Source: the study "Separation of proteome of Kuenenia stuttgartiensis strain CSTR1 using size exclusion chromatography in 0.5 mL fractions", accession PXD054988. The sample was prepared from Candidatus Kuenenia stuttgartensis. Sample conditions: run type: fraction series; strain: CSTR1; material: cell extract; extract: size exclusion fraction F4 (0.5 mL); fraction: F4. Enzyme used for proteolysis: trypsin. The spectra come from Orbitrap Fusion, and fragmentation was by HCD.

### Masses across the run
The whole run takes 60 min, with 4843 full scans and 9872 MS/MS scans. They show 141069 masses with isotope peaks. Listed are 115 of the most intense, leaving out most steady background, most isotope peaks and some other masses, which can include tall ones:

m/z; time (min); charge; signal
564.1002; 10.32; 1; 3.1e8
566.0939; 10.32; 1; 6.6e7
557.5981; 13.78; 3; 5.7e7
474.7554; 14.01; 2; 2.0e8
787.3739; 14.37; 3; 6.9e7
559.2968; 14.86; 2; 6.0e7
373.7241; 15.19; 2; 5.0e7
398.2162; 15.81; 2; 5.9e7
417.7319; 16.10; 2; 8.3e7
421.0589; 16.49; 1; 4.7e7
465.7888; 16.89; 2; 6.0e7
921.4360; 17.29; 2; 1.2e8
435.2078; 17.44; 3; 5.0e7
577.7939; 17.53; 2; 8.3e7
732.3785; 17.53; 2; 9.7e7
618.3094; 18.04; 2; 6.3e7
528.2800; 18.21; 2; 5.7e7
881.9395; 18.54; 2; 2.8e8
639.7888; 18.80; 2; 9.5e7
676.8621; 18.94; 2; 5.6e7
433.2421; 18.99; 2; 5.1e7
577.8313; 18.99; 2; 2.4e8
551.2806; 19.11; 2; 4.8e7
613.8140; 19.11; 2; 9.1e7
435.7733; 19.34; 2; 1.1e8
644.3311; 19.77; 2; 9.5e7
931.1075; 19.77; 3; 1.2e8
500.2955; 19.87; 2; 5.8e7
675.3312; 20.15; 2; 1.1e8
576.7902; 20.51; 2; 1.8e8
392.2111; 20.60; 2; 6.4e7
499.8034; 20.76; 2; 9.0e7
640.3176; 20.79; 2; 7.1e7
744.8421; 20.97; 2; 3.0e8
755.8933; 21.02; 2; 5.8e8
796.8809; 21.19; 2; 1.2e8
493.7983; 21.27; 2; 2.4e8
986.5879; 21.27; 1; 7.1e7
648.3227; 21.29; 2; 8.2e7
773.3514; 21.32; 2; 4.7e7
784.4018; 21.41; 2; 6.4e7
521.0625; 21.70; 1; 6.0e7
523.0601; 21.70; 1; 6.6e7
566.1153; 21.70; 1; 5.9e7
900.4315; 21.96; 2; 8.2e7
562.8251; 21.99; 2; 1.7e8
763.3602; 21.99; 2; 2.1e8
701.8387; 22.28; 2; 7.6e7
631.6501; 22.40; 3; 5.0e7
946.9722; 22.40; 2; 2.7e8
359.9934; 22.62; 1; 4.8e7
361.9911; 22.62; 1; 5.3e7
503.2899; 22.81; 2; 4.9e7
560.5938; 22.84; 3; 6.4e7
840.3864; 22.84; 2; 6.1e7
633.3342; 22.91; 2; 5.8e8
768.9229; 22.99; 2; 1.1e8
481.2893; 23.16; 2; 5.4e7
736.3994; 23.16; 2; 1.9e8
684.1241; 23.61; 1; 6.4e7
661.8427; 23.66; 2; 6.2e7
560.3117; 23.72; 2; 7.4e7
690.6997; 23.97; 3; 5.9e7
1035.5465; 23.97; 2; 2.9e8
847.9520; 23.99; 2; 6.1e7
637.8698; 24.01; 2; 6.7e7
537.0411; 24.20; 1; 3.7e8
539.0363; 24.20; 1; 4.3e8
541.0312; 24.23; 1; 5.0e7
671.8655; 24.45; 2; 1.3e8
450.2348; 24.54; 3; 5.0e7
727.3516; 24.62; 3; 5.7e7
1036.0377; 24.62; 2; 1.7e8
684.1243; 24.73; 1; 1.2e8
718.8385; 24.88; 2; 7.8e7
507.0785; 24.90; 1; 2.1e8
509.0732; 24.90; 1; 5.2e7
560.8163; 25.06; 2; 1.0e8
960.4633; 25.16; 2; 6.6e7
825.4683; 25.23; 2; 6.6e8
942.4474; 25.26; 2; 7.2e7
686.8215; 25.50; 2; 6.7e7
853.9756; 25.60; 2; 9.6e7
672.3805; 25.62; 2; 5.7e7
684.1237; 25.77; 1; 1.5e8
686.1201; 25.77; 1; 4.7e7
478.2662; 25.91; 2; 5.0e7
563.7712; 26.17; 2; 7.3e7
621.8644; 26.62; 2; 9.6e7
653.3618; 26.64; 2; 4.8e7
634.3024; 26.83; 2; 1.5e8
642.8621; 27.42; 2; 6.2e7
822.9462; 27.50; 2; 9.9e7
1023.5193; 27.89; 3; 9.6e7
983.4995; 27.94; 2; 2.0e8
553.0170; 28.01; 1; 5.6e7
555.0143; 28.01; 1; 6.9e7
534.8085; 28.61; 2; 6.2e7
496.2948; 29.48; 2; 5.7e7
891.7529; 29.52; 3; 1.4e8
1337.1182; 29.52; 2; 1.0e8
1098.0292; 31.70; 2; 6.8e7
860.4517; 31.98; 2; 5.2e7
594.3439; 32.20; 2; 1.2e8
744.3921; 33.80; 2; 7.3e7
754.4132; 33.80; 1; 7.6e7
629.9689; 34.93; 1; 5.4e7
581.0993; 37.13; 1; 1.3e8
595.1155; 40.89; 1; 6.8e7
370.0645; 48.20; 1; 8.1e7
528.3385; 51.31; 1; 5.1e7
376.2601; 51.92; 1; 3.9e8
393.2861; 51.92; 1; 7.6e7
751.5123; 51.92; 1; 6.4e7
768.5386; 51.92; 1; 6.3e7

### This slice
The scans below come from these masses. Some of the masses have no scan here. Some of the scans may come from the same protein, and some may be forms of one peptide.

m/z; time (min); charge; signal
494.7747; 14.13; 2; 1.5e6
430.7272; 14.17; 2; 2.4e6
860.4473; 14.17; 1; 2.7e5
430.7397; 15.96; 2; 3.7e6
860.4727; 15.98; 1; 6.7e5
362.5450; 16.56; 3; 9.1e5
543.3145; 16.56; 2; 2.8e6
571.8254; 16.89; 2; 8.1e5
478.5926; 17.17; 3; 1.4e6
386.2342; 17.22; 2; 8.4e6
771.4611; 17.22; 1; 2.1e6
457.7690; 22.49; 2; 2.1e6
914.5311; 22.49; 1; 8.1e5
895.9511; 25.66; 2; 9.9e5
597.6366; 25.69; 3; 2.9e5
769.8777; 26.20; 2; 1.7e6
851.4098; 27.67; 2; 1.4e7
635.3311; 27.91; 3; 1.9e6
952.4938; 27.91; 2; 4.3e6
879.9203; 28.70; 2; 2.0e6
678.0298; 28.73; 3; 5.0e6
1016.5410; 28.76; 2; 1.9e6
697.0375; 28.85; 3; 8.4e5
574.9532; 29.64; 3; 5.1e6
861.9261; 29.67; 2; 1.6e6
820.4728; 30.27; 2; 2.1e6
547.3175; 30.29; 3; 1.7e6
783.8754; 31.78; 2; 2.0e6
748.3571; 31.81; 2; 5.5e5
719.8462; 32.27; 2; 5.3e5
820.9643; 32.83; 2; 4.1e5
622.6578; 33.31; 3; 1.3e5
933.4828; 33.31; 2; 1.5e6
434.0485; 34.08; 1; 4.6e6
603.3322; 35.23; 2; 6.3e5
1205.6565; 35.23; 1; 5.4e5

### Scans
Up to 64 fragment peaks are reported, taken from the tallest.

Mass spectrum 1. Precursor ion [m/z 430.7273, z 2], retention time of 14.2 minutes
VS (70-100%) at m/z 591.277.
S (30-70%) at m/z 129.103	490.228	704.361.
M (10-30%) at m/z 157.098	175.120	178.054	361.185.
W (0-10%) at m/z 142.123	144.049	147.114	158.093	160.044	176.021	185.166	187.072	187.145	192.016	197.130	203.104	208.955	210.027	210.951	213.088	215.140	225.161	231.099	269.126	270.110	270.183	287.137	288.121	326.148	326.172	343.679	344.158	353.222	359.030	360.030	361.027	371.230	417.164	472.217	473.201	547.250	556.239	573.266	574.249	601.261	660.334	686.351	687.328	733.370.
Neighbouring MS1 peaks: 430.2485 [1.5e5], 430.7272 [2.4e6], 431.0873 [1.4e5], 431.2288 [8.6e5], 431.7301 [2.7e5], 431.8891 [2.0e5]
First choice: GVITEGER, probability 99%
Marked peaks: 591.277 (y5) | 704.361 (y6) | 129.103 (a2) | 490.228 (y4) | 361.185 (y3) | 175.120 (y1) | 157.098 (b2) | 215.140 (int. IT) | 187.145 (int. IT-CO) | 344.158 (y3-NH3) | 686.351 (y6-H2O) | 158.093 (y1-NH3) | 472.217 (y4-H2O) | 573.266 (y5-H2O) | 574.249 (y5-NH3) | 231.099 (int. TE) | 197.130 (int. IT-H2O) | 270.183 (b3) | 187.072 (int. EG) | 473.201 (y4-NH3) | 203.104 (int. TE-CO) | 287.137 (y2-NH3) | 343.679 (y6-H2O++) | 417.164 (int. TEGE) | 288.121 (int. TEG) | 213.088 (int. TE-H2O) | 353.222 (b4-H2O) | 270.110 (int. TEG-H2O) | 687.328 (y6-NH3) | 371.230 (b4)

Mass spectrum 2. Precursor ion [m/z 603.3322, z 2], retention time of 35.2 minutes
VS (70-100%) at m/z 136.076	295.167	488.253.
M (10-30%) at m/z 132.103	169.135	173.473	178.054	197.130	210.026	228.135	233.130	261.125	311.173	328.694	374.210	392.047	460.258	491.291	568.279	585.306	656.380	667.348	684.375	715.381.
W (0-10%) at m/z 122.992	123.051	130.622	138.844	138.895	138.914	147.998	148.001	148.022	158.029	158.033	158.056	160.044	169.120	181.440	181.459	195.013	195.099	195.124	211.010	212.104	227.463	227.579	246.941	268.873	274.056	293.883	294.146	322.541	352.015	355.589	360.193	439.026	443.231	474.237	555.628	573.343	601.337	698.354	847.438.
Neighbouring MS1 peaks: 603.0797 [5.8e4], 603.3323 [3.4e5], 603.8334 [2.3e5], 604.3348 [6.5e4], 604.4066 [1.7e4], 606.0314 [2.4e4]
First choice: GGIPYLNPVYL, probability 99%
Marked peaks: 136.076 (imm Y) | 295.167 (y2) | 488.253 (b5) | 684.375 (int. PYLNPV) | 311.173 (int. NPV) | 491.291 (y4) | 132.103 (y1) | 585.306 (int. PYLNP) | 374.210 (int. IPY) | 228.135 (b3) | 460.258 (a5) | 715.381 (b7) | 573.343 (a6) | 360.193 (int. PVY) | 698.354 (b7-NH3) | 474.237 (int. NPVY) | 601.337 (b6)

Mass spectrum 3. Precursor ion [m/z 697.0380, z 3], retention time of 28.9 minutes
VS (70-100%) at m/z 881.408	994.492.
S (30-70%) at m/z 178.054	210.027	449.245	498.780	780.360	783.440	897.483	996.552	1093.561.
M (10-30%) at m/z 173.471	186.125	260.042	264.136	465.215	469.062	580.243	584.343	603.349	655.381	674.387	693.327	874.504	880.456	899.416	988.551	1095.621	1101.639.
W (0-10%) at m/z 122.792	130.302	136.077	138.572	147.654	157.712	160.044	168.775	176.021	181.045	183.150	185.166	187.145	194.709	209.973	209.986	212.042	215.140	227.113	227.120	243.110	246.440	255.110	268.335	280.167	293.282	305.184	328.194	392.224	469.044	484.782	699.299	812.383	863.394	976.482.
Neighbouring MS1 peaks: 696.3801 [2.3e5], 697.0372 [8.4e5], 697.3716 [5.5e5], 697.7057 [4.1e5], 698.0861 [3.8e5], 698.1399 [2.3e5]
First choice: (+57.02)-KLADVAQNVVITSLDC(+57.02)GTK, probability 70% / K(+57.02)LADVAQNVVITSLDC(+57.02)GTK, probability 20%
Marked peaks, assuming the first: 881.408 (y8) | 994.492 (y9) | 897.483 (b8) | 1093.561 (y10) | 780.360 (y7) | 996.552 (b9) | 449.245 (b8++) | 783.440 (b7) | 498.780 (b9++) | 655.381 (b6) | 465.215 (y4) | 584.343 (b5) | 580.243 (y5) | 693.327 (y6) | 1095.621 (b10) | 186.125 (b1) | 880.456 (b8-NH3) | 328.194 (b6++) | 243.110 (int. QN) | 392.224 (b7++) | 305.184 (y3) | 187.145 (int. IT-CO) | 215.140 (int. IT) | 976.482 (y9-H2O) | 863.394 (y8-H2O)

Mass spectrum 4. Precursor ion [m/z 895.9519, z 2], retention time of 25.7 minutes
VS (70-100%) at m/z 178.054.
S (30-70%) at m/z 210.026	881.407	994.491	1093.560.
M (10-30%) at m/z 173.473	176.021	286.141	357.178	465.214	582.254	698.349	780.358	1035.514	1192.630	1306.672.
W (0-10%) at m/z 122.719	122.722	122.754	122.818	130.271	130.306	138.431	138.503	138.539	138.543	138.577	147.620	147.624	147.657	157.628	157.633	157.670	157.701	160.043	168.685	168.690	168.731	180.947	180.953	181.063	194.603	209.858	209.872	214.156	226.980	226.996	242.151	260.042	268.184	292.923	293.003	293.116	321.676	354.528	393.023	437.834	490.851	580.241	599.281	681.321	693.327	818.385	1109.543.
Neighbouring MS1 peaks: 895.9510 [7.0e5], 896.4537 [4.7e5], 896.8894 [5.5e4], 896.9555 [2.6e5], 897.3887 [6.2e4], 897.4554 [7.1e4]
First choice: ADVAQNVVITSLDC(+57.02)GTK, probability 99%
Marked peaks: 1093.560 (y10) | 994.491 (y9) | 881.407 (y8) | 286.141 (b3) | 465.214 (y4) | 1306.672 (y12) | 780.358 (y7) | 1192.630 (y11) | 698.349 (b7) | 357.178 (b4) | 582.254 (b6-NH3) | 580.241 (y5) | 681.321 (b7-NH3) | 599.281 (b6) | 693.327 (y6)

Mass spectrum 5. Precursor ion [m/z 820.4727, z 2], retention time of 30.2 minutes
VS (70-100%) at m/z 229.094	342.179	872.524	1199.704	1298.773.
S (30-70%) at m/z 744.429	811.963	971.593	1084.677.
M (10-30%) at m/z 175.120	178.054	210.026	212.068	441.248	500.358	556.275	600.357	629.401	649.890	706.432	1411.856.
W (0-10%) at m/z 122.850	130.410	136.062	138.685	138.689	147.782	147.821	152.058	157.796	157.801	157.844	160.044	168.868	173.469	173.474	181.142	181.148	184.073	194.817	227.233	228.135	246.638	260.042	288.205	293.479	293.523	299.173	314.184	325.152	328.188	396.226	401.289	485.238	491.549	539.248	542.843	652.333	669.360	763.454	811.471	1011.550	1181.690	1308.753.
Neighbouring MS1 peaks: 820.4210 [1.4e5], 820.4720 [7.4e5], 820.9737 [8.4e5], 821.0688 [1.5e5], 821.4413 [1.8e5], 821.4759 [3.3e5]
First choice: NNIVDLVKDEVIIR, probability 99%
Marked peaks: 229.094 (b2) | 1199.704 (y10) | 1298.773 (y11) | 342.179 (b3) | 872.524 (y7) | 971.593 (y8) | 1084.677 (y9) | 744.429 (y6) | 811.963 (parent-NH3++) | 629.401 (y5) | 649.890 (y11++) | 706.432 (y12++) | 175.120 (y1) | 556.275 (b5) | 212.068 (b2-NH3) | 1411.856 (y12) | 500.358 (y4) | 441.248 (b4) | 600.357 (y10++) | 669.360 (b6) | 763.454 (y13++) | 314.184 (a3) | 328.188 (int. IVD) | 652.333 (b6-NH3) | 401.289 (y3) | 325.152 (b3-NH3) | 539.248 (b5-NH3) | 1181.690 (y10-H2O) | 542.843 (y9++) | 288.205 (y2) | 1011.550 (b9) | 228.135 (int. NI) | 811.471 (parent-H2O++)

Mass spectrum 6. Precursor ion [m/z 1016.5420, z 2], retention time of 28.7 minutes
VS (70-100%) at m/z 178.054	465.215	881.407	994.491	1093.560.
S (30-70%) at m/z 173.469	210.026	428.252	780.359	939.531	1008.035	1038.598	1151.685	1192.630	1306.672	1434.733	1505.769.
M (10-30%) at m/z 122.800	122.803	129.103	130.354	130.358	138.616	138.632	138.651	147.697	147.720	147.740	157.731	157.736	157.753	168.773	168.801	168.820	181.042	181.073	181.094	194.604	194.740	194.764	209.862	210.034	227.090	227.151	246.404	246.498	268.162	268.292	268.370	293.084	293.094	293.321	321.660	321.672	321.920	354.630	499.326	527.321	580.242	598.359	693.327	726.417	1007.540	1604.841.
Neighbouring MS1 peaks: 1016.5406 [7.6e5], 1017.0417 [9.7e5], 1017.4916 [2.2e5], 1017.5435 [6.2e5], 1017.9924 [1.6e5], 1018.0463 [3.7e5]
Against scan 4, this peptide measures about 241.18 Da heavier. Shared peaks include that scan's y5, y6, y7, y8, y9, y10, y11 and y12. Shifted by that mass: scan 4's b3 to 527.321 (b5 here), b4 to 598.359 (b6 here), b7 to 939.531 (b9 here).
First choice: KLADVAQNVVITSLDC(+57.02)GTK, probability 99%
Marked peaks: 1093.560 (y10) | 881.407 (y8) | 994.491 (y9) | 465.215 (y4) | 1505.769 (y14) | 1306.672 (y12) | 939.531 (b9) | 1008.035 (parent-NH3++) | 1038.598 (b10) | 428.252 (b4) | 1192.630 (y11) | 780.359 (y7) | 1151.685 (b11) | 1434.733 (y13) | 580.242 (y5) | 726.417 (b7) | 1007.540 (parent-H2O++) | 129.103 (y1-H2O) | 527.321 (b5) | 499.326 (a5) | 598.359 (b6) | 1604.841 (y15) | 693.327 (y6)

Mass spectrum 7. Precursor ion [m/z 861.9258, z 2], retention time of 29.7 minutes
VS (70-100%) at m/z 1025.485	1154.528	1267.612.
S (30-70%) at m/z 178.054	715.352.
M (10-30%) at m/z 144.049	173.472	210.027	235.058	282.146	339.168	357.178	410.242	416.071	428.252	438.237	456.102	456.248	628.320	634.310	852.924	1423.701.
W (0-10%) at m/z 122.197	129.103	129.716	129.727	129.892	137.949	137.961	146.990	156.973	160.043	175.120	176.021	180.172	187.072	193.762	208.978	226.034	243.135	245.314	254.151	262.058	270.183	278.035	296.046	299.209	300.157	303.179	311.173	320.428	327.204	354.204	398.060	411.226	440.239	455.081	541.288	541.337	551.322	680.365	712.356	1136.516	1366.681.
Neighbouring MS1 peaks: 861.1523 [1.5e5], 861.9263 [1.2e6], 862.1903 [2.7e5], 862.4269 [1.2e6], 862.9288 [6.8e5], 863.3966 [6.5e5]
First choice: EGLGVLEYFSSTHGAR, probability 99%
Marked peaks: 1267.612 (y11) | 1154.528 (y10) | 1025.485 (y9) | 715.352 (y7) | 438.237 (b5-H2O) | 428.252 (a5) | 339.168 (b4-H2O) | 628.320 (y6) | 456.248 (b5) | 1423.701 (y13) | 357.178 (b4) | 852.924 (parent-H2O++) | 282.146 (b3-H2O) | 634.310 (y11++) | 440.239 (y4) | 551.322 (b6-H2O) | 303.179 (y3) | 1366.681 (y12) | 187.072 (b2) | 300.157 (b3) | 1136.516 (y10-H2O) | 712.356 (y13++) | 541.288 (y5) | 327.204 (int. GLGV) | 680.365 (b7-H2O) | 270.183 (int. LGV) | 175.120 (y1) | 243.135 (int. LE)

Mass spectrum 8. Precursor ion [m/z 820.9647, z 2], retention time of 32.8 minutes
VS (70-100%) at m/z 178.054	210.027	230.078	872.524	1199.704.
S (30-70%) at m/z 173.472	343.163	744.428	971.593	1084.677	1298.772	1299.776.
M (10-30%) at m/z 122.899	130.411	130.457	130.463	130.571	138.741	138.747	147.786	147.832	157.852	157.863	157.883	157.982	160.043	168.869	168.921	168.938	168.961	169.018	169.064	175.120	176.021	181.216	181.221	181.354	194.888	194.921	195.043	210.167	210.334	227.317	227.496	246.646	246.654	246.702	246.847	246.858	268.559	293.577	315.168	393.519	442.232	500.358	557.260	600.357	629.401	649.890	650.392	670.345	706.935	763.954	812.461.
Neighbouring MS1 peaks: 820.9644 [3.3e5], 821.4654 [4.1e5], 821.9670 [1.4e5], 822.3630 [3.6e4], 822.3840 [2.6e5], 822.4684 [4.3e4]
Relative to scan 5, the neutral mass is about 0.98 Da heavier. The peaks in common include scan 5's y6, y7, y8, y9, y10, y10++, y11 and y11++. Shifted by that mass: that scan's b2 to 230.078, b3 to 343.163, b4 to 442.232, b5 to 557.260, b6 to 670.345.
First choice: NN(+0.98)IVDLVKDEVIIR, probability 65% / N(+0.98)NIVDLVKDEVIIR, probability 35%
Marked peaks, assuming the first: 230.078 (b2) | 1199.704 (y10) | 872.524 (y7) | 971.593 (y8) | 343.163 (b3) | 1299.776 (y11 iso1) | 1298.772 (y11) | 744.428 (y6) | 1084.677 (y9) | 650.392 (y11++ iso1) | 649.890 (y11++) | 629.401 (y5) | 315.168 (a3) | 557.260 (b5) | 600.357 (y10++) | 763.954 (y13++) | 442.232 (b4) | 812.461 (parent-NH3++) | 175.120 (y1) | 500.358 (y4) | 670.345 (b6)

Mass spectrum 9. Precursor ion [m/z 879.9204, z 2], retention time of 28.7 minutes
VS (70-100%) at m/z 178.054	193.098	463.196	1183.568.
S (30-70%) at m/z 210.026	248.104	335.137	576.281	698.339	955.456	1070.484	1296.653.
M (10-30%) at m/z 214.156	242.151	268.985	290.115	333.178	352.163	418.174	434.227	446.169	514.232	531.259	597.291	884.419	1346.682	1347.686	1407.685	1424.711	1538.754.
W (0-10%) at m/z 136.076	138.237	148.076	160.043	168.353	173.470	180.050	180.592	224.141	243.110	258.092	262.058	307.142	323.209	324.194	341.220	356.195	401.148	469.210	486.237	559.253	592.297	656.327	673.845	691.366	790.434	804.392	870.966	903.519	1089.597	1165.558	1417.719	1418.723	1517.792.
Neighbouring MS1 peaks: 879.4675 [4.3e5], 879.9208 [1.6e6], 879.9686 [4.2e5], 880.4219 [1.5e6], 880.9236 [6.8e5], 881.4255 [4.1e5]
First choice: (+57.02)-YNQIIDAWTYTGEK, probability 65% / none of these, probability 35%
Marked peaks: 1183.568 (y10) | 193.098 (a1) | 463.196 (b3) | 1070.484 (y9) | 335.137 (b2) | 1296.653 (y11) | 576.281 (b4) | 698.339 (y6) | 955.456 (y8) | 884.419 (y7) | 597.291 (y5) | 434.227 (y4) | 1424.711 (y12) | 214.156 (int. QI-CO) | 446.169 (b3-NH3) | 242.151 (int. QI) | 333.178 (y3) | 1407.685 (y12-NH3) | 1538.754 (y13) | 559.253 (b4-NH3) | 243.110 (int. NQ) | 136.076 (imm Y) | 1165.558 (y10-H2O) | 307.142 (a2) | 804.392 (b6) | 356.195 (int. NQI) | 486.237 (int. IDAW)

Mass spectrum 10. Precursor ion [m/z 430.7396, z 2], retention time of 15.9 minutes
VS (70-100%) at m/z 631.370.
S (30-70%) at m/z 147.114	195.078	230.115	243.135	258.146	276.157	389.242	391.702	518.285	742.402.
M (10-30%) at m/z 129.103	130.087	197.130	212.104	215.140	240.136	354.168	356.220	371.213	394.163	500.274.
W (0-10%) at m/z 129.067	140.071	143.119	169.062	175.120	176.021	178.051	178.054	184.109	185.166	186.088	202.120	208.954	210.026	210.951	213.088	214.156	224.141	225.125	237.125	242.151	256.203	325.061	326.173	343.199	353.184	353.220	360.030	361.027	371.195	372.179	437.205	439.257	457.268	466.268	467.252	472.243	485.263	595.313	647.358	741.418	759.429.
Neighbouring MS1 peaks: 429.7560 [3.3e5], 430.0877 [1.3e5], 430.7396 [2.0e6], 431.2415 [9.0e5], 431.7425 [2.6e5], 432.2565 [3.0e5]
First choice: TQLEIEK, probability 99%
Marked peaks: 631.370 (y5) | 243.135 (int. LE) | 230.115 (b2) | 389.242 (y3) | 276.157 (y2) | 258.146 (y2-H2O) | 742.402 (y6-NH3) | 147.114 (y1) | 518.285 (y4) | 129.103 (y1-H2O) | 215.140 (int. LE-CO) | 130.087 (y1-NH3) | 500.274 (y4-H2O) | 371.213 (y6-H2O++) | 356.220 (int. LEI) | 354.168 (int. EIE-H2O) | 212.104 (b2-H2O) | 759.429 (y6) | 225.125 (int. LE-H2O) | 485.263 (int. LEIE) | 372.179 (int. EIE) | 202.120 (a2) | 371.195 (int. QLE) | 343.199 (b3) | 741.418 (y6-H2O) | 353.184 (int. QLE-H2O) | 213.088 (b2-NH3) | 326.173 (b3-NH3) | 472.243 (b4) | 242.151 (int. QL) | 214.156 (int. QL-CO)

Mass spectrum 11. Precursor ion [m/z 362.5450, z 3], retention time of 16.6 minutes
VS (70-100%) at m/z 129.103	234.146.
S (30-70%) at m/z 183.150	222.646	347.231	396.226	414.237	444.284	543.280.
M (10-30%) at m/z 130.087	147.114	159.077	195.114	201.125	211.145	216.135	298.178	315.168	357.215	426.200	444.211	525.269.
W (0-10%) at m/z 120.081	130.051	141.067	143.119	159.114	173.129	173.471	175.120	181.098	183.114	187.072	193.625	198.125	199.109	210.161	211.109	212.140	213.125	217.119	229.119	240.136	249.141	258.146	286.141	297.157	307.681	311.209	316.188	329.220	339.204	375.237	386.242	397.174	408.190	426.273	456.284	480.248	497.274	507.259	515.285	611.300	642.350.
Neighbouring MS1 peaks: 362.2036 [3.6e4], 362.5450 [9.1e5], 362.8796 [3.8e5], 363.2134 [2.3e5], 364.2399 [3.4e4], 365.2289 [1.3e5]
First choice: GEKVEVPLSK, probability 99%
Marked peaks: 234.146 (y2) | 129.103 (y1-H2O) | 444.284 (y4) | 183.150 (int. PL-CO) | 543.280 (b5) | 222.646 (y4++) | 347.231 (y3) | 396.226 (b4-H2O) | 414.237 (b4) | 211.145 (int. PL) | 147.114 (y1) | 216.135 (y2-H2O) | 298.178 (int. PLS) | 130.087 (y1-NH3) | 357.215 (int. EKV) | 201.125 (int. LS) | 315.168 (b3) | 525.269 (b5-H2O) | 159.077 (a2) | 297.157 (b3-H2O) | 240.136 (int. EK-H2O) | 329.220 (y3-H2O) | 187.072 (b2) | 229.119 (int. VE) | 426.273 (y4-H2O) | 258.146 (int. EK) | 515.285 (a5) | 642.350 (b6) | 183.114 (int. LS-H2O) | 339.204 (int. EKV-H2O) | 386.242 (a4) | 199.109 (b4-NH3++) | 456.284 (int. KVEV) | 173.129 (int. LS-CO) | 211.109 (int. VE-H2O) | 217.119 (y2-NH3)

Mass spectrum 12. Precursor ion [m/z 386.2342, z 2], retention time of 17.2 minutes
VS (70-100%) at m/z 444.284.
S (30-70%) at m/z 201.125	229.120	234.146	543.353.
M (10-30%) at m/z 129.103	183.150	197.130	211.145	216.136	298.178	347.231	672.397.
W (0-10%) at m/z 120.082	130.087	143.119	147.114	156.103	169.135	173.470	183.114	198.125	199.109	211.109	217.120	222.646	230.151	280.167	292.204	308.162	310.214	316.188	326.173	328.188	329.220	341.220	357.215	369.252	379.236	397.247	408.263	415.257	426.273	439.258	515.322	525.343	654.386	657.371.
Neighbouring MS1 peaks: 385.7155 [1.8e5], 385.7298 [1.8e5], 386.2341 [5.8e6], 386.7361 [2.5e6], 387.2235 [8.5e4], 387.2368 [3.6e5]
Relative to scan 11, this peptide measures about 314.16 Da lighter. Shared peaks include that scan's y1, y2, y3, y4 and y4++. Moved by the same mass: that scan's b5 to 229.120 (b2 here), b6 to 328.188 (b3 here).
First choice: VEVPLSK, probability 99%
Marked peaks: 444.284 (y4) | 201.125 (a2) | 229.120 (b2) | 234.146 (y2) | 543.353 (y5) | 298.178 (int. PLS) | 183.150 (int. PL-CO) | 211.145 (int. PL) | 347.231 (y3) | 672.397 (y6) | 216.136 (y2-H2O) | 129.103 (y1-H2O) | 197.130 (int. VP) | 426.273 (y4-H2O) | 147.114 (y1) | 654.386 (y6-H2O) | 525.343 (y5-H2O) | 169.135 (int. VP-CO) | 397.247 (int. VPLS) | 222.646 (y4++) | 310.214 (int. VPL) | 130.087 (y1-NH3) | 280.167 (int. PLS-H2O) | 326.173 (int. EVP) | 308.162 (int. EVP-H2O) | 329.220 (y3-H2O) | 211.109 (b2-H2O) | 217.120 (y2-NH3) | 328.188 (b3) | 439.258 (int. EVPL)

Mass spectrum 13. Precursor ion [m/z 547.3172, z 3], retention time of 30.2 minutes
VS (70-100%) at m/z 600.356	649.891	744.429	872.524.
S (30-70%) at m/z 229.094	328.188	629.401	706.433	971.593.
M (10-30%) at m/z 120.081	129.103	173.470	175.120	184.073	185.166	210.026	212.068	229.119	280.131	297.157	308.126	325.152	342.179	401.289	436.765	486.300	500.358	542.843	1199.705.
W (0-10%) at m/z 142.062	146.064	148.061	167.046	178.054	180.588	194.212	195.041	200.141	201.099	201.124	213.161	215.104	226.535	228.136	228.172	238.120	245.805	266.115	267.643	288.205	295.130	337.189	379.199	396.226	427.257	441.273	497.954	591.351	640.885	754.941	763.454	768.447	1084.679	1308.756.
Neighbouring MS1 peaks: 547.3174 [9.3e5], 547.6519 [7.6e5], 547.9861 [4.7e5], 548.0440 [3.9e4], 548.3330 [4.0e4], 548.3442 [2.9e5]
Same neutral mass as scan 5, at another charge and at about the same time. Recurring here: scan 5's y8, y9, y9++, y10, y10++, y11++, y12++ and y13++.
First choice: NNIVDLVKDEVIIR, probability 99%
Marked peaks: 649.891 (y11++) | 872.524 (y7) | 600.356 (y10++) | 744.429 (y6) | 229.094 (b2) | 328.188 (int. IVD) | 971.593 (y8) | 706.433 (y12++) | 629.401 (y5) | 436.765 (y7++) | 542.843 (y9++) | 212.068 (b2-NH3) | 486.300 (y8++) | 401.289 (y3) | 500.358 (y4) | 1199.705 (y10) | 342.179 (b3) | 175.120 (y1) | 325.152 (b3-NH3) | 229.119 (int. DL) | 185.166 (int. IV-CO) | 763.454 (y13++) | 288.205 (y2) | 754.941 (y13-NH3++) | 201.124 (int. DL-CO) | 200.141 (int. NI-CO) | 1084.679 (y9) | 591.351 (y10-H2O++) | 201.099 (a2) | 228.172 (int. VK) | 213.161 (int. IV) | 640.885 (y11-H2O++) | 215.104 (int. VD) | 228.136 (int. NI) | 441.273 (int. IVDL) | 427.257 (int. VDLV)

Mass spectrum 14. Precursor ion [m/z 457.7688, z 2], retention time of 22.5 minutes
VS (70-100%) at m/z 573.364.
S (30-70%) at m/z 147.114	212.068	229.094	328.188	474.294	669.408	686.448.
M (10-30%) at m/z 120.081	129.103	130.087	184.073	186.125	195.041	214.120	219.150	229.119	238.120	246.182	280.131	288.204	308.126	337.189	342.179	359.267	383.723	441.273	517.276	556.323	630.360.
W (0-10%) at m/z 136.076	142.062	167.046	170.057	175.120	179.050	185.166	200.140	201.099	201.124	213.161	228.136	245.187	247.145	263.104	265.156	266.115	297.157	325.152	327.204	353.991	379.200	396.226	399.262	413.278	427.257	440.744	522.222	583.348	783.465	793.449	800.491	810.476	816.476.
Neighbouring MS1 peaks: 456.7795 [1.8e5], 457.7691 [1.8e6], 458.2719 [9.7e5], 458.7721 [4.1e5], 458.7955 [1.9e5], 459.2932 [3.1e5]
Against scan 13, the neutral mass is about 725.41 Da lighter. Recurring here: that scan's b2 and b3. Moved by the same mass: scan 13's y7 to 147.114 (y1 here), y8 to 246.182 (y2 here), y9 to 359.267 (y3 here), y10 to 474.294 (y4 here).
First choice: NNIVDLVK, probability 99%
Marked peaks: 573.364 (y5) | 474.294 (y4) | 328.188 (int. IVD) | 229.094 (b2) | 686.448 (y6) | 147.114 (y1) | 212.068 (b2-NH3) | 246.182 (y2) | 359.267 (y3) | 129.103 (y1-H2O) | 130.087 (y1-NH3) | 229.119 (int. DL) | 342.179 (b3) | 441.273 (int. IVDL) | 200.140 (int. NI-CO) | 325.152 (b3-NH3) | 201.099 (a2) | 427.257 (int. VDLV) | 783.465 (y7-NH3) | 327.204 (int. NIV) | 185.166 (int. IV-CO) | 800.491 (y7) | 213.161 (int. IV) | 201.124 (int. DL-CO) | 228.136 (int. NI)

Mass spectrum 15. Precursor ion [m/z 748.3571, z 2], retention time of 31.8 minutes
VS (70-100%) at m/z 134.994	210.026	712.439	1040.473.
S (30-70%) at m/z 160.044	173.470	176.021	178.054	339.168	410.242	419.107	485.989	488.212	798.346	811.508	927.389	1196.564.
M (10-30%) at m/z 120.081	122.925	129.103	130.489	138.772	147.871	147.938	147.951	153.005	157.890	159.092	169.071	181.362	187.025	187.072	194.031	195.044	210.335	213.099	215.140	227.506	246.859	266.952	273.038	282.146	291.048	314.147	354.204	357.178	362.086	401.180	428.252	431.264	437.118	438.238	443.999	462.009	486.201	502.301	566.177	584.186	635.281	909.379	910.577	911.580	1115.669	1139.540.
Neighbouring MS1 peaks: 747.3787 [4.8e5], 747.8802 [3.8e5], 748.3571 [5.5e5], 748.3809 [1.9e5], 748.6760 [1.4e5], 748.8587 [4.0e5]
Compared with scan 7, the neutral mass is about 227.14 Da lighter. The peaks in common include that scan's b2 and b4. Shifted by that mass: that scan's y4 to 213.099 (y2 here), y5 to 314.147 (y3 here), y6 to 401.180 (y4 here), y7 to 488.212 (y5 here), y9 to 798.346 (y7 here).
First choice: EGLGVLEYFSSTHG, probability 99%
Marked peaks: 1040.473 (y9) | 927.389 (y8) | 798.346 (y7) | 339.168 (b4-H2O) | 1196.564 (y11) | 488.212 (y5) | 213.099 (y2) | 438.238 (b5-H2O) | 187.072 (b2) | 635.281 (y6) | 120.081 (imm F) | 282.146 (b3-H2O) | 401.180 (y4) | 357.178 (b4) | 1139.540 (y10) | 314.147 (y3) | 909.379 (y8-H2O)

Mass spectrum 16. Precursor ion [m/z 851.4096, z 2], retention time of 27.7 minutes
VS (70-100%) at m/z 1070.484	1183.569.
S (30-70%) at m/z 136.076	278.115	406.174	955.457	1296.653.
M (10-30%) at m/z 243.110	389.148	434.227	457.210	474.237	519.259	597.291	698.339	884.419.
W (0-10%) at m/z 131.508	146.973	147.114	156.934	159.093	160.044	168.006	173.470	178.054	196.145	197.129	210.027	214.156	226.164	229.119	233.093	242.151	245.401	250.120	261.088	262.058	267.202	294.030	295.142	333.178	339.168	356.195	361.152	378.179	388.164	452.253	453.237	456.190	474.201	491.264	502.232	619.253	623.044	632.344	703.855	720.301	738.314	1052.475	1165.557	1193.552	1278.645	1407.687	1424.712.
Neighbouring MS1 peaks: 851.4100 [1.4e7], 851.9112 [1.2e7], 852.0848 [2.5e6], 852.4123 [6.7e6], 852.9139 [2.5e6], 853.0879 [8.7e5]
First choice: YNQIIDAWTYTGEK, probability 99%
Marked peaks: 1183.569 (y10) | 1070.484 (y9) | 406.174 (b3) | 1296.653 (y11) | 278.115 (b2) | 955.457 (y8) | 136.076 (imm Y) | 698.339 (y6) | 884.419 (y7) | 434.227 (y4) | 597.291 (y5) | 519.259 (b4) | 389.148 (b3-NH3) | 243.110 (int. NQ) | 703.855 (y12-H2O++) | 333.178 (y3) | 1424.712 (y12) | 214.156 (int. QI-CO) | 261.088 (b2-NH3) | 356.195 (int. NQI) | 1407.687 (y12-NH3) | 242.151 (int. QI) | 502.232 (b4-NH3) | 491.264 (a4) | 1165.557 (y10-H2O) | 1052.475 (y9-H2O) | 250.120 (a2) | 378.179 (a3) | 147.114 (y1) | 632.344 (b5) | 474.201 (int. DAWT) | 159.093 (imm W) | 229.119 (int. ID) | 388.164 (b3-H2O) | 1278.645 (y11-H2O)

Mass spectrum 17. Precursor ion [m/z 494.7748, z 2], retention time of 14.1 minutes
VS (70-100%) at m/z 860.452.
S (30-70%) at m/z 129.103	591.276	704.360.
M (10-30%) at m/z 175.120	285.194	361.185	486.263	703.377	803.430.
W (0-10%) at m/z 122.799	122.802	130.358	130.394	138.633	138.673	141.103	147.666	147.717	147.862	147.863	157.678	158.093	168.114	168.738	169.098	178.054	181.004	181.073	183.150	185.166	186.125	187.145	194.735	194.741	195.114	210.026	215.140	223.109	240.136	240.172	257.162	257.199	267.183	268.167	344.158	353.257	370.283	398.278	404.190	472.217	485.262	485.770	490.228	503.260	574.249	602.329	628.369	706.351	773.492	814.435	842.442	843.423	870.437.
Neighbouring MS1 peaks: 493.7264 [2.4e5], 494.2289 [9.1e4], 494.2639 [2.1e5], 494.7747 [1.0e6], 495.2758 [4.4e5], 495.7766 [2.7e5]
Relative to scan 1, this peptide measures about 128.10 Da heavier. Shared peaks include scan 1's y1, y3, y4, y5 and y6. Moved by the same mass: scan 1's b2 to 285.194 (b3 here), b3 to 398.278 (b4 here).
First choice: KGVITEGER, probability 99%
Marked peaks: 860.452 (y8) | 704.360 (y6) | 591.276 (y5) | 803.430 (y7) | 486.263 (parent-NH3++) | 175.120 (y1) | 361.185 (y3) | 285.194 (b3) | 398.278 (b4) | 268.167 (b3-NH3) | 490.228 (y4) | 370.283 (a4) | 169.098 (b2-NH3) | 485.770 (parent-H2O++) | 186.125 (b2) | 267.183 (b3-H2O) | 257.199 (a3) | 158.093 (y1-NH3) | 168.114 (b2-H2O) | 187.145 (int. IT-CO) | 842.442 (y8-H2O) | 814.435 (b8) | 472.217 (y4-H2O) | 628.369 (b6) | 574.249 (y5-NH3) | 344.158 (y3-NH3) | 215.140 (int. IT) | 843.423 (y8-NH3)

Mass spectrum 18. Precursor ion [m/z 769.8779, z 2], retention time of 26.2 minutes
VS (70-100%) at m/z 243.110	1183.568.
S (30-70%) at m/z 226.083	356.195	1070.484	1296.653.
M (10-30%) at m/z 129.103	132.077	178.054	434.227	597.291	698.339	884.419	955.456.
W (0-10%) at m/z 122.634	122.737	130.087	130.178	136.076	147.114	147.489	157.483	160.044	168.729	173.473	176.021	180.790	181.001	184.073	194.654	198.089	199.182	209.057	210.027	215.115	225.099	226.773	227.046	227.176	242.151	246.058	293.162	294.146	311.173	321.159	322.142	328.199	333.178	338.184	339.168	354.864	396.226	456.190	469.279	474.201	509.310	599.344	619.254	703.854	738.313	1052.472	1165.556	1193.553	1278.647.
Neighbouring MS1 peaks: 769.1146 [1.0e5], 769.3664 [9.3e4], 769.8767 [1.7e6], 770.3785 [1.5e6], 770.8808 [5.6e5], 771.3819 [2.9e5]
Relative to scan 16, the neutral mass is about 163.06 Da lighter. The peaks in common include that scan's y4, y5, y6, y7, y8, y9, y10 and y11. Moved by the same mass: scan 16's b3 to 243.110 (b2 here), b4 to 356.195 (b3 here), b5 to 469.279 (b4 here).
First choice: NQIIDAWTYTGEK, probability 99%
Marked peaks: 243.110 (b2) | 1183.568 (y10) | 1070.484 (y9) | 356.195 (b3) | 1296.653 (y11) | 226.083 (b2-NH3) | 698.339 (y6) | 955.456 (y8) | 884.419 (y7) | 434.227 (y4) | 597.291 (y5) | 129.103 (y1-H2O) | 339.168 (b3-NH3) | 333.178 (y3) | 1165.556 (y10-H2O) | 215.115 (a2) | 1052.472 (y9-H2O) | 322.142 (int. YTG) | 147.114 (y1) | 225.099 (b2-H2O) | 338.184 (b3-H2O) | 199.182 (int. II-CO) | 136.076 (imm Y) | 703.854 (y12-H2O++) | 242.151 (int. QI) | 469.279 (b4) | 1278.647 (y11-H2O) | 474.201 (int. DAWT) | 227.176 (int. II) | 328.199 (a3) | 130.087 (y1-NH3)

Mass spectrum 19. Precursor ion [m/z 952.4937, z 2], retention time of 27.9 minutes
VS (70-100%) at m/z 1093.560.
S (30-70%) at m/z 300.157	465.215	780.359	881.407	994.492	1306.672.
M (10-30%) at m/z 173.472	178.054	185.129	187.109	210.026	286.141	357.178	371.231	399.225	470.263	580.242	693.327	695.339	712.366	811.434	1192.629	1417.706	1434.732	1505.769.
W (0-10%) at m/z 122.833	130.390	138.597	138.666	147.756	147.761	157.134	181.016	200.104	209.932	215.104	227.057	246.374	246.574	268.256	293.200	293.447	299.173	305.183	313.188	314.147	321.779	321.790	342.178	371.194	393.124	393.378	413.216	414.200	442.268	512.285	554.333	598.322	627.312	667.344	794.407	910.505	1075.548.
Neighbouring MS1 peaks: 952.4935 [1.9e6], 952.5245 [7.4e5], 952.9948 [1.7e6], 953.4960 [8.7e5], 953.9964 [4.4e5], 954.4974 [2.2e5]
Against scan 4, this peptide measures about 113.08 Da heavier. Shared peaks include scan 4's y5, y6, y7, y8, y9, y10, y11 and y12. Moved by the same mass: that scan's b3 to 399.225 (b4 here), b4 to 470.263 (b5 here), b6 to 712.366 (b7 here), b7 to 811.434 (b8 here).
First choice: LADVAQNVVITSLDC(+57.02)GTK, probability 99%
Marked peaks: 1093.560 (y10) | 994.492 (y9) | 881.407 (y8) | 300.157 (b3) | 1306.672 (y12) | 465.215 (y4) | 780.359 (y7) | 1192.629 (y11) | 371.231 (a4) | 580.242 (y5) | 1505.769 (y14) | 811.434 (b8) | 1434.732 (y13) | 399.225 (b4) | 286.141 (int. ADV) | 185.129 (b2) | 695.339 (b7-NH3) | 187.109 (int. DV-CO) | 712.366 (b7) | 693.327 (y6) | 357.178 (int. ADVA) | 470.263 (b5) | 1417.706 (y13-NH3) | 794.407 (b8-NH3) | 413.216 (int. VAQN) | 598.322 (b6) | 313.188 (int. NVV) | 442.268 (a5) | 157.134 (a2) | 215.104 (int. DV) | 305.183 (y3) | 200.104 (int. AQ) | 314.147 (int. AQN) | 910.505 (b9) | 299.173 (int. VAQ) | 342.178 (int. QNV) | 414.200 (int. DVAQ) | 1075.548 (y10-H2O)

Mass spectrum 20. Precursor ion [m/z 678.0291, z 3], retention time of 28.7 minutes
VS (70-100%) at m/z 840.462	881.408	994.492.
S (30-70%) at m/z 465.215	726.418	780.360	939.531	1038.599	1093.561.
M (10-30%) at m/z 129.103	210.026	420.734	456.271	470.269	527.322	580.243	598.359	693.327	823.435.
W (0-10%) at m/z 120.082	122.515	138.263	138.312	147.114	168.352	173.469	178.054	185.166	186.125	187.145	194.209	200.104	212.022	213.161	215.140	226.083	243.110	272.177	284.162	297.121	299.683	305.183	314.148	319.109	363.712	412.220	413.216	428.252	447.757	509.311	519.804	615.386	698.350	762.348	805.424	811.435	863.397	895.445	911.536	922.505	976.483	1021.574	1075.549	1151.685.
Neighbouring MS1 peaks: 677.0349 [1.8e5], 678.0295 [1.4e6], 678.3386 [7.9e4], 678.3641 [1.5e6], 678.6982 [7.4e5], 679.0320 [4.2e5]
The same neutral mass as scan 6, at another charge and at about the same time. The peaks in common include that scan's b11, y4, y5, y6, y7, y8, y9 and y10.
First choice: KLADVAQNVVITSLDC(+57.02)GTK, probability 99%
Marked peaks: 881.408 (y8) | 994.492 (y9) | 840.462 (b8) | 939.531 (b9) | 1093.561 (y10) | 780.360 (y7) | 1038.599 (b10) | 465.215 (y4) | 726.418 (b7) | 580.243 (y5) | 693.327 (y6) | 420.734 (b8++) | 527.322 (b5) | 598.359 (b6) | 470.269 (b9++) | 823.435 (b8-NH3) | 129.103 (y1-H2O) | 185.166 (int. VI-CO) | 305.183 (y3) | 976.483 (y9-H2O) | 428.252 (b4) | 863.397 (y8-H2O) | 363.712 (b7++) | 215.140 (int. IT) | 299.683 (b6++) | 922.505 (b9-NH3) | 243.110 (int. QN) | 519.804 (b10++) | 200.104 (int. AQ) | 762.348 (y7-H2O) | 1021.574 (b10-NH3) | 213.161 (int. VI) | 1075.549 (y10-H2O) | 187.145 (int. IT-CO) | 314.148 (int. AQN) | 911.536 (a9) | 413.216 (int. VAQN) | 147.114 (y1) | 1151.685 (b11) | 412.220 (b8-NH3++) | 319.109 (int. C(+57.02)GT) | 509.311 (b5-H2O)

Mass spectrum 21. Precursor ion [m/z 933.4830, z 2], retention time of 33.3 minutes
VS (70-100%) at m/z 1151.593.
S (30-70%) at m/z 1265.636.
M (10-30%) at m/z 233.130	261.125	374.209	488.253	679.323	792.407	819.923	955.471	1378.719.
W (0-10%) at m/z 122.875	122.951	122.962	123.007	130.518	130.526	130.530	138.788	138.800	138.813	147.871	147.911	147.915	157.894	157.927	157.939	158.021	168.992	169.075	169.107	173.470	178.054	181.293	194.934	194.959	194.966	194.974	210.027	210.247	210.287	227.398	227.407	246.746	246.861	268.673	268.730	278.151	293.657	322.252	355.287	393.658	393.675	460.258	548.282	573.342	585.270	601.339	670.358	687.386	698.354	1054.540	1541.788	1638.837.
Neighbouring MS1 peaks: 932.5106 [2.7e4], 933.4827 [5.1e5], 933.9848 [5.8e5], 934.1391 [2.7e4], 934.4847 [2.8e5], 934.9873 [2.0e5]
Relative to scan 2, the neutral mass is about 660.30 Da heavier. The peaks in common include that scan's b5 and b6. Shifted by that mass: scan 2's y1 to 792.407 (y8 here), y2 to 955.471 (y9 here), y4 to 1151.593 (y11 here).
First choice: GGIPYLNPVYLMSASGAR, probability 99%
Marked peaks: 1151.593 (y11) | 1265.636 (y12) | 488.253 (b5) | 261.125 (int. PY) | 819.923 (y15++) | 955.471 (y9) | 1378.719 (y13) | 233.130 (int. PY-CO) | 374.209 (int. IPY) | 792.407 (y8) | 679.323 (y7) | 460.258 (a5) | 1638.837 (y15) | 1054.540 (y10) | 573.342 (a6) | 1541.788 (y14) | 601.339 (b6) | 698.354 (b7-NH3) | 548.282 (y6)

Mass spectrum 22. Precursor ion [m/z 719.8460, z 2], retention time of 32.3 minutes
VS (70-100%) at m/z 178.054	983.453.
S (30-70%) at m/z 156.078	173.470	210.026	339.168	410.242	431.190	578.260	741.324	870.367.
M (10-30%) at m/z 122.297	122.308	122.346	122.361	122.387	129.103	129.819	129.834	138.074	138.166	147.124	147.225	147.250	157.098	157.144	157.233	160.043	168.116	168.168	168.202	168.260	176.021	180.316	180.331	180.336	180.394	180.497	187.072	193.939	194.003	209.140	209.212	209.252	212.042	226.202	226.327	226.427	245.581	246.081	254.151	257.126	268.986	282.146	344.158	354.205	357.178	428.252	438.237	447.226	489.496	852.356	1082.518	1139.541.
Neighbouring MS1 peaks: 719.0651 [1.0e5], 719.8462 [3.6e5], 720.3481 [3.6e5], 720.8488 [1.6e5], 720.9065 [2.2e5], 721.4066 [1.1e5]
Relative to scan 15, this peptide measures about 57.02 Da lighter. Shared peaks include scan 15's b2 and b4. Shifted by that mass: scan 15's y2 to 156.078 (y1 here), y3 to 257.126 (y2 here), y4 to 344.158 (y3 here), y5 to 431.190 (y4 here), y6 to 578.260 (y5 here).
First choice: EGLGVLEYFSSTH, probability 99%
Marked peaks: 983.453 (y8) | 870.367 (y7) | 741.324 (y6) | 339.168 (b4-H2O) | 156.078 (y1) | 431.190 (y4) | 578.260 (y5) | 187.072 (b2) | 1139.541 (y10) | 282.146 (b3-H2O) | 438.237 (b5-H2O) | 257.126 (y2) | 344.158 (y3) | 852.356 (y7-H2O) | 357.178 (b4) | 1082.518 (y9)

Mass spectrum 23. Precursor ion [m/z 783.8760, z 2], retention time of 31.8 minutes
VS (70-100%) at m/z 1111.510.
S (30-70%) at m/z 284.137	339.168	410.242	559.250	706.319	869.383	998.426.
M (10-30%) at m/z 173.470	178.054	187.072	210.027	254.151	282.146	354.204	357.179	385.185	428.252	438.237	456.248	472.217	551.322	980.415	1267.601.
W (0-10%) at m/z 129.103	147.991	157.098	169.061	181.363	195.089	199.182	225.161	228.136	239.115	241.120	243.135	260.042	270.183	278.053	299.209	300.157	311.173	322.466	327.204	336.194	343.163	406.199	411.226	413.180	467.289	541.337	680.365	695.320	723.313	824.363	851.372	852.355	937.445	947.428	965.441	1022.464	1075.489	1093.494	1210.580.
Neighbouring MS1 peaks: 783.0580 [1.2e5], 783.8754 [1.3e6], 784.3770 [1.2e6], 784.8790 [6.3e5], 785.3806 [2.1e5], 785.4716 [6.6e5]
Compared with scan 15, the neutral mass is about 71.04 Da heavier. The two peak together, so the shorter may have broken off the longer in the ion source. Recurring here: that scan's b2 and b4. Shifted by that mass: that scan's y2 to 284.137 (y3 here), y3 to 385.185 (y4 here), y4 to 472.217 (y5 here), y5 to 559.250 (y6 here), y6 to 706.319 (y7 here).
First choice: EGLGVLEYFSSTHGA, probability 99%
Marked peaks: 1111.510 (y10) | 998.426 (y9) | 869.383 (y8) | 284.137 (y3) | 339.168 (b4-H2O) | 706.319 (y7) | 559.250 (y6) | 1267.601 (y12) | 428.252 (a5) | 438.237 (b5-H2O) | 282.146 (b3-H2O) | 187.072 (b2) | 472.217 (y5) | 357.179 (b4) | 980.415 (y9-H2O) | 385.185 (y4) | 456.248 (b5) | 551.322 (b6-H2O) | 1210.580 (y11) | 129.103 (int. GV-CO) | 243.135 (int. LE) | 270.183 (int. LGV) | 300.157 (b3) | 680.365 (b7-H2O) | 327.204 (int. GLGV) | 1093.494 (y10-H2O) | 169.061 (b2-H2O) | 228.136 (int. GLG) | 239.115 (int. TH) | 406.199 (int. LEY) | 157.098 (int. GV) | 195.089 (int. HG) | 851.372 (y8-H2O) | 413.180 (int. SSTH)

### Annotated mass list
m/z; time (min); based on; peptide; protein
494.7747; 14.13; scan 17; KGVITEGER; rpoC
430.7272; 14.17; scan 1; GVITEGER; rpoC
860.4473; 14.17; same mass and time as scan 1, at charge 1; GVITEGER; rpoC
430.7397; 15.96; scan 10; TQLEIEK; rpoC
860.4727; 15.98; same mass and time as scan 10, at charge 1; TQLEIEK; rpoC
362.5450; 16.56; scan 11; GEKVEVPLSK; rpoC
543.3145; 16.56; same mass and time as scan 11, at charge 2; GEKVEVPLSK; rpoC
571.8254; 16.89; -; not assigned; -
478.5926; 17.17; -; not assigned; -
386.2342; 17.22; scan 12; VEVPLSK; rpoC
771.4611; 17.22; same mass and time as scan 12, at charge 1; VEVPLSK; rpoC
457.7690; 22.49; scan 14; NNIVDLVK; rpoC
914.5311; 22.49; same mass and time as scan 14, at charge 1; NNIVDLVK; rpoC
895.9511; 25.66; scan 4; ADVAQNVVITSLDC(+57.02)GTK; rpoC
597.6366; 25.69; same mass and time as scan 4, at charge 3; ADVAQNVVITSLDC(+57.02)GTK; rpoC
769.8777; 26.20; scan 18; NQIIDAWTYTGEK; rpoC
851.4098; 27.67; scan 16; YNQIIDAWTYTGEK; rpoC
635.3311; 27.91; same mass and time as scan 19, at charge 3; LADVAQNVVITSLDC(+57.02)GTK; rpoC
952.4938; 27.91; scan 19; LADVAQNVVITSLDC(+57.02)GTK; rpoC
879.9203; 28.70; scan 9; (+57.02)-YNQIIDAWTYTGEK (uncertain); rpoC, if the peptide is right
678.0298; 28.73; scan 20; KLADVAQNVVITSLDC(+57.02)GTK; rpoC
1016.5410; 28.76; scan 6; KLADVAQNVVITSLDC(+57.02)GTK; rpoC
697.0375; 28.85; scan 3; (+57.02)-KLADVAQNVVITSLDC(+57.02)GTK (site uncertain); rpoC
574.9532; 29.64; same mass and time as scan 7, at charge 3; EGLGVLEYFSSTHGAR; rpoC
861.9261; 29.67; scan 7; EGLGVLEYFSSTHGAR; rpoC
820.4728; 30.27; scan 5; NNIVDLVKDEVIIR; rpoC
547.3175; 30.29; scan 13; NNIVDLVKDEVIIR; rpoC
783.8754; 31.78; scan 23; EGLGVLEYFSSTHGA; rpoC
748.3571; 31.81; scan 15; EGLGVLEYFSSTHG; rpoC
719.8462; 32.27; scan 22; EGLGVLEYFSSTH; rpoC
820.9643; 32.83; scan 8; NN(+0.98)IVDLVKDEVIIR (site uncertain); rpoC
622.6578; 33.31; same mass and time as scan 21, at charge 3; GGIPYLNPVYLMSASGAR; rpoC
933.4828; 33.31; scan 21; GGIPYLNPVYLMSASGAR; rpoC
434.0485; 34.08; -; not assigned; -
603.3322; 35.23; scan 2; GGIPYLNPVYL; rpoC
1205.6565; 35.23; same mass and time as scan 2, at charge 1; GGIPYLNPVYL; rpoC

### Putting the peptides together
- Scans 1, 2, 3, 4, 5, 6, 7, 8, 10, 11, 12, 13, 14, 15, 16, 17, 18, 19, 20, 21, 22 and 23: 18 peptides of DNA-directed RNA polymerase subunit beta' (rpoC, Q1Q127, Kuenenia stuttgartiensis). These scans cover residues 654-660, 667-689, 704-721, 755-770, 789-807, 818-827 and 836-849 of its 1369 residues. Scan 9 may belong here too.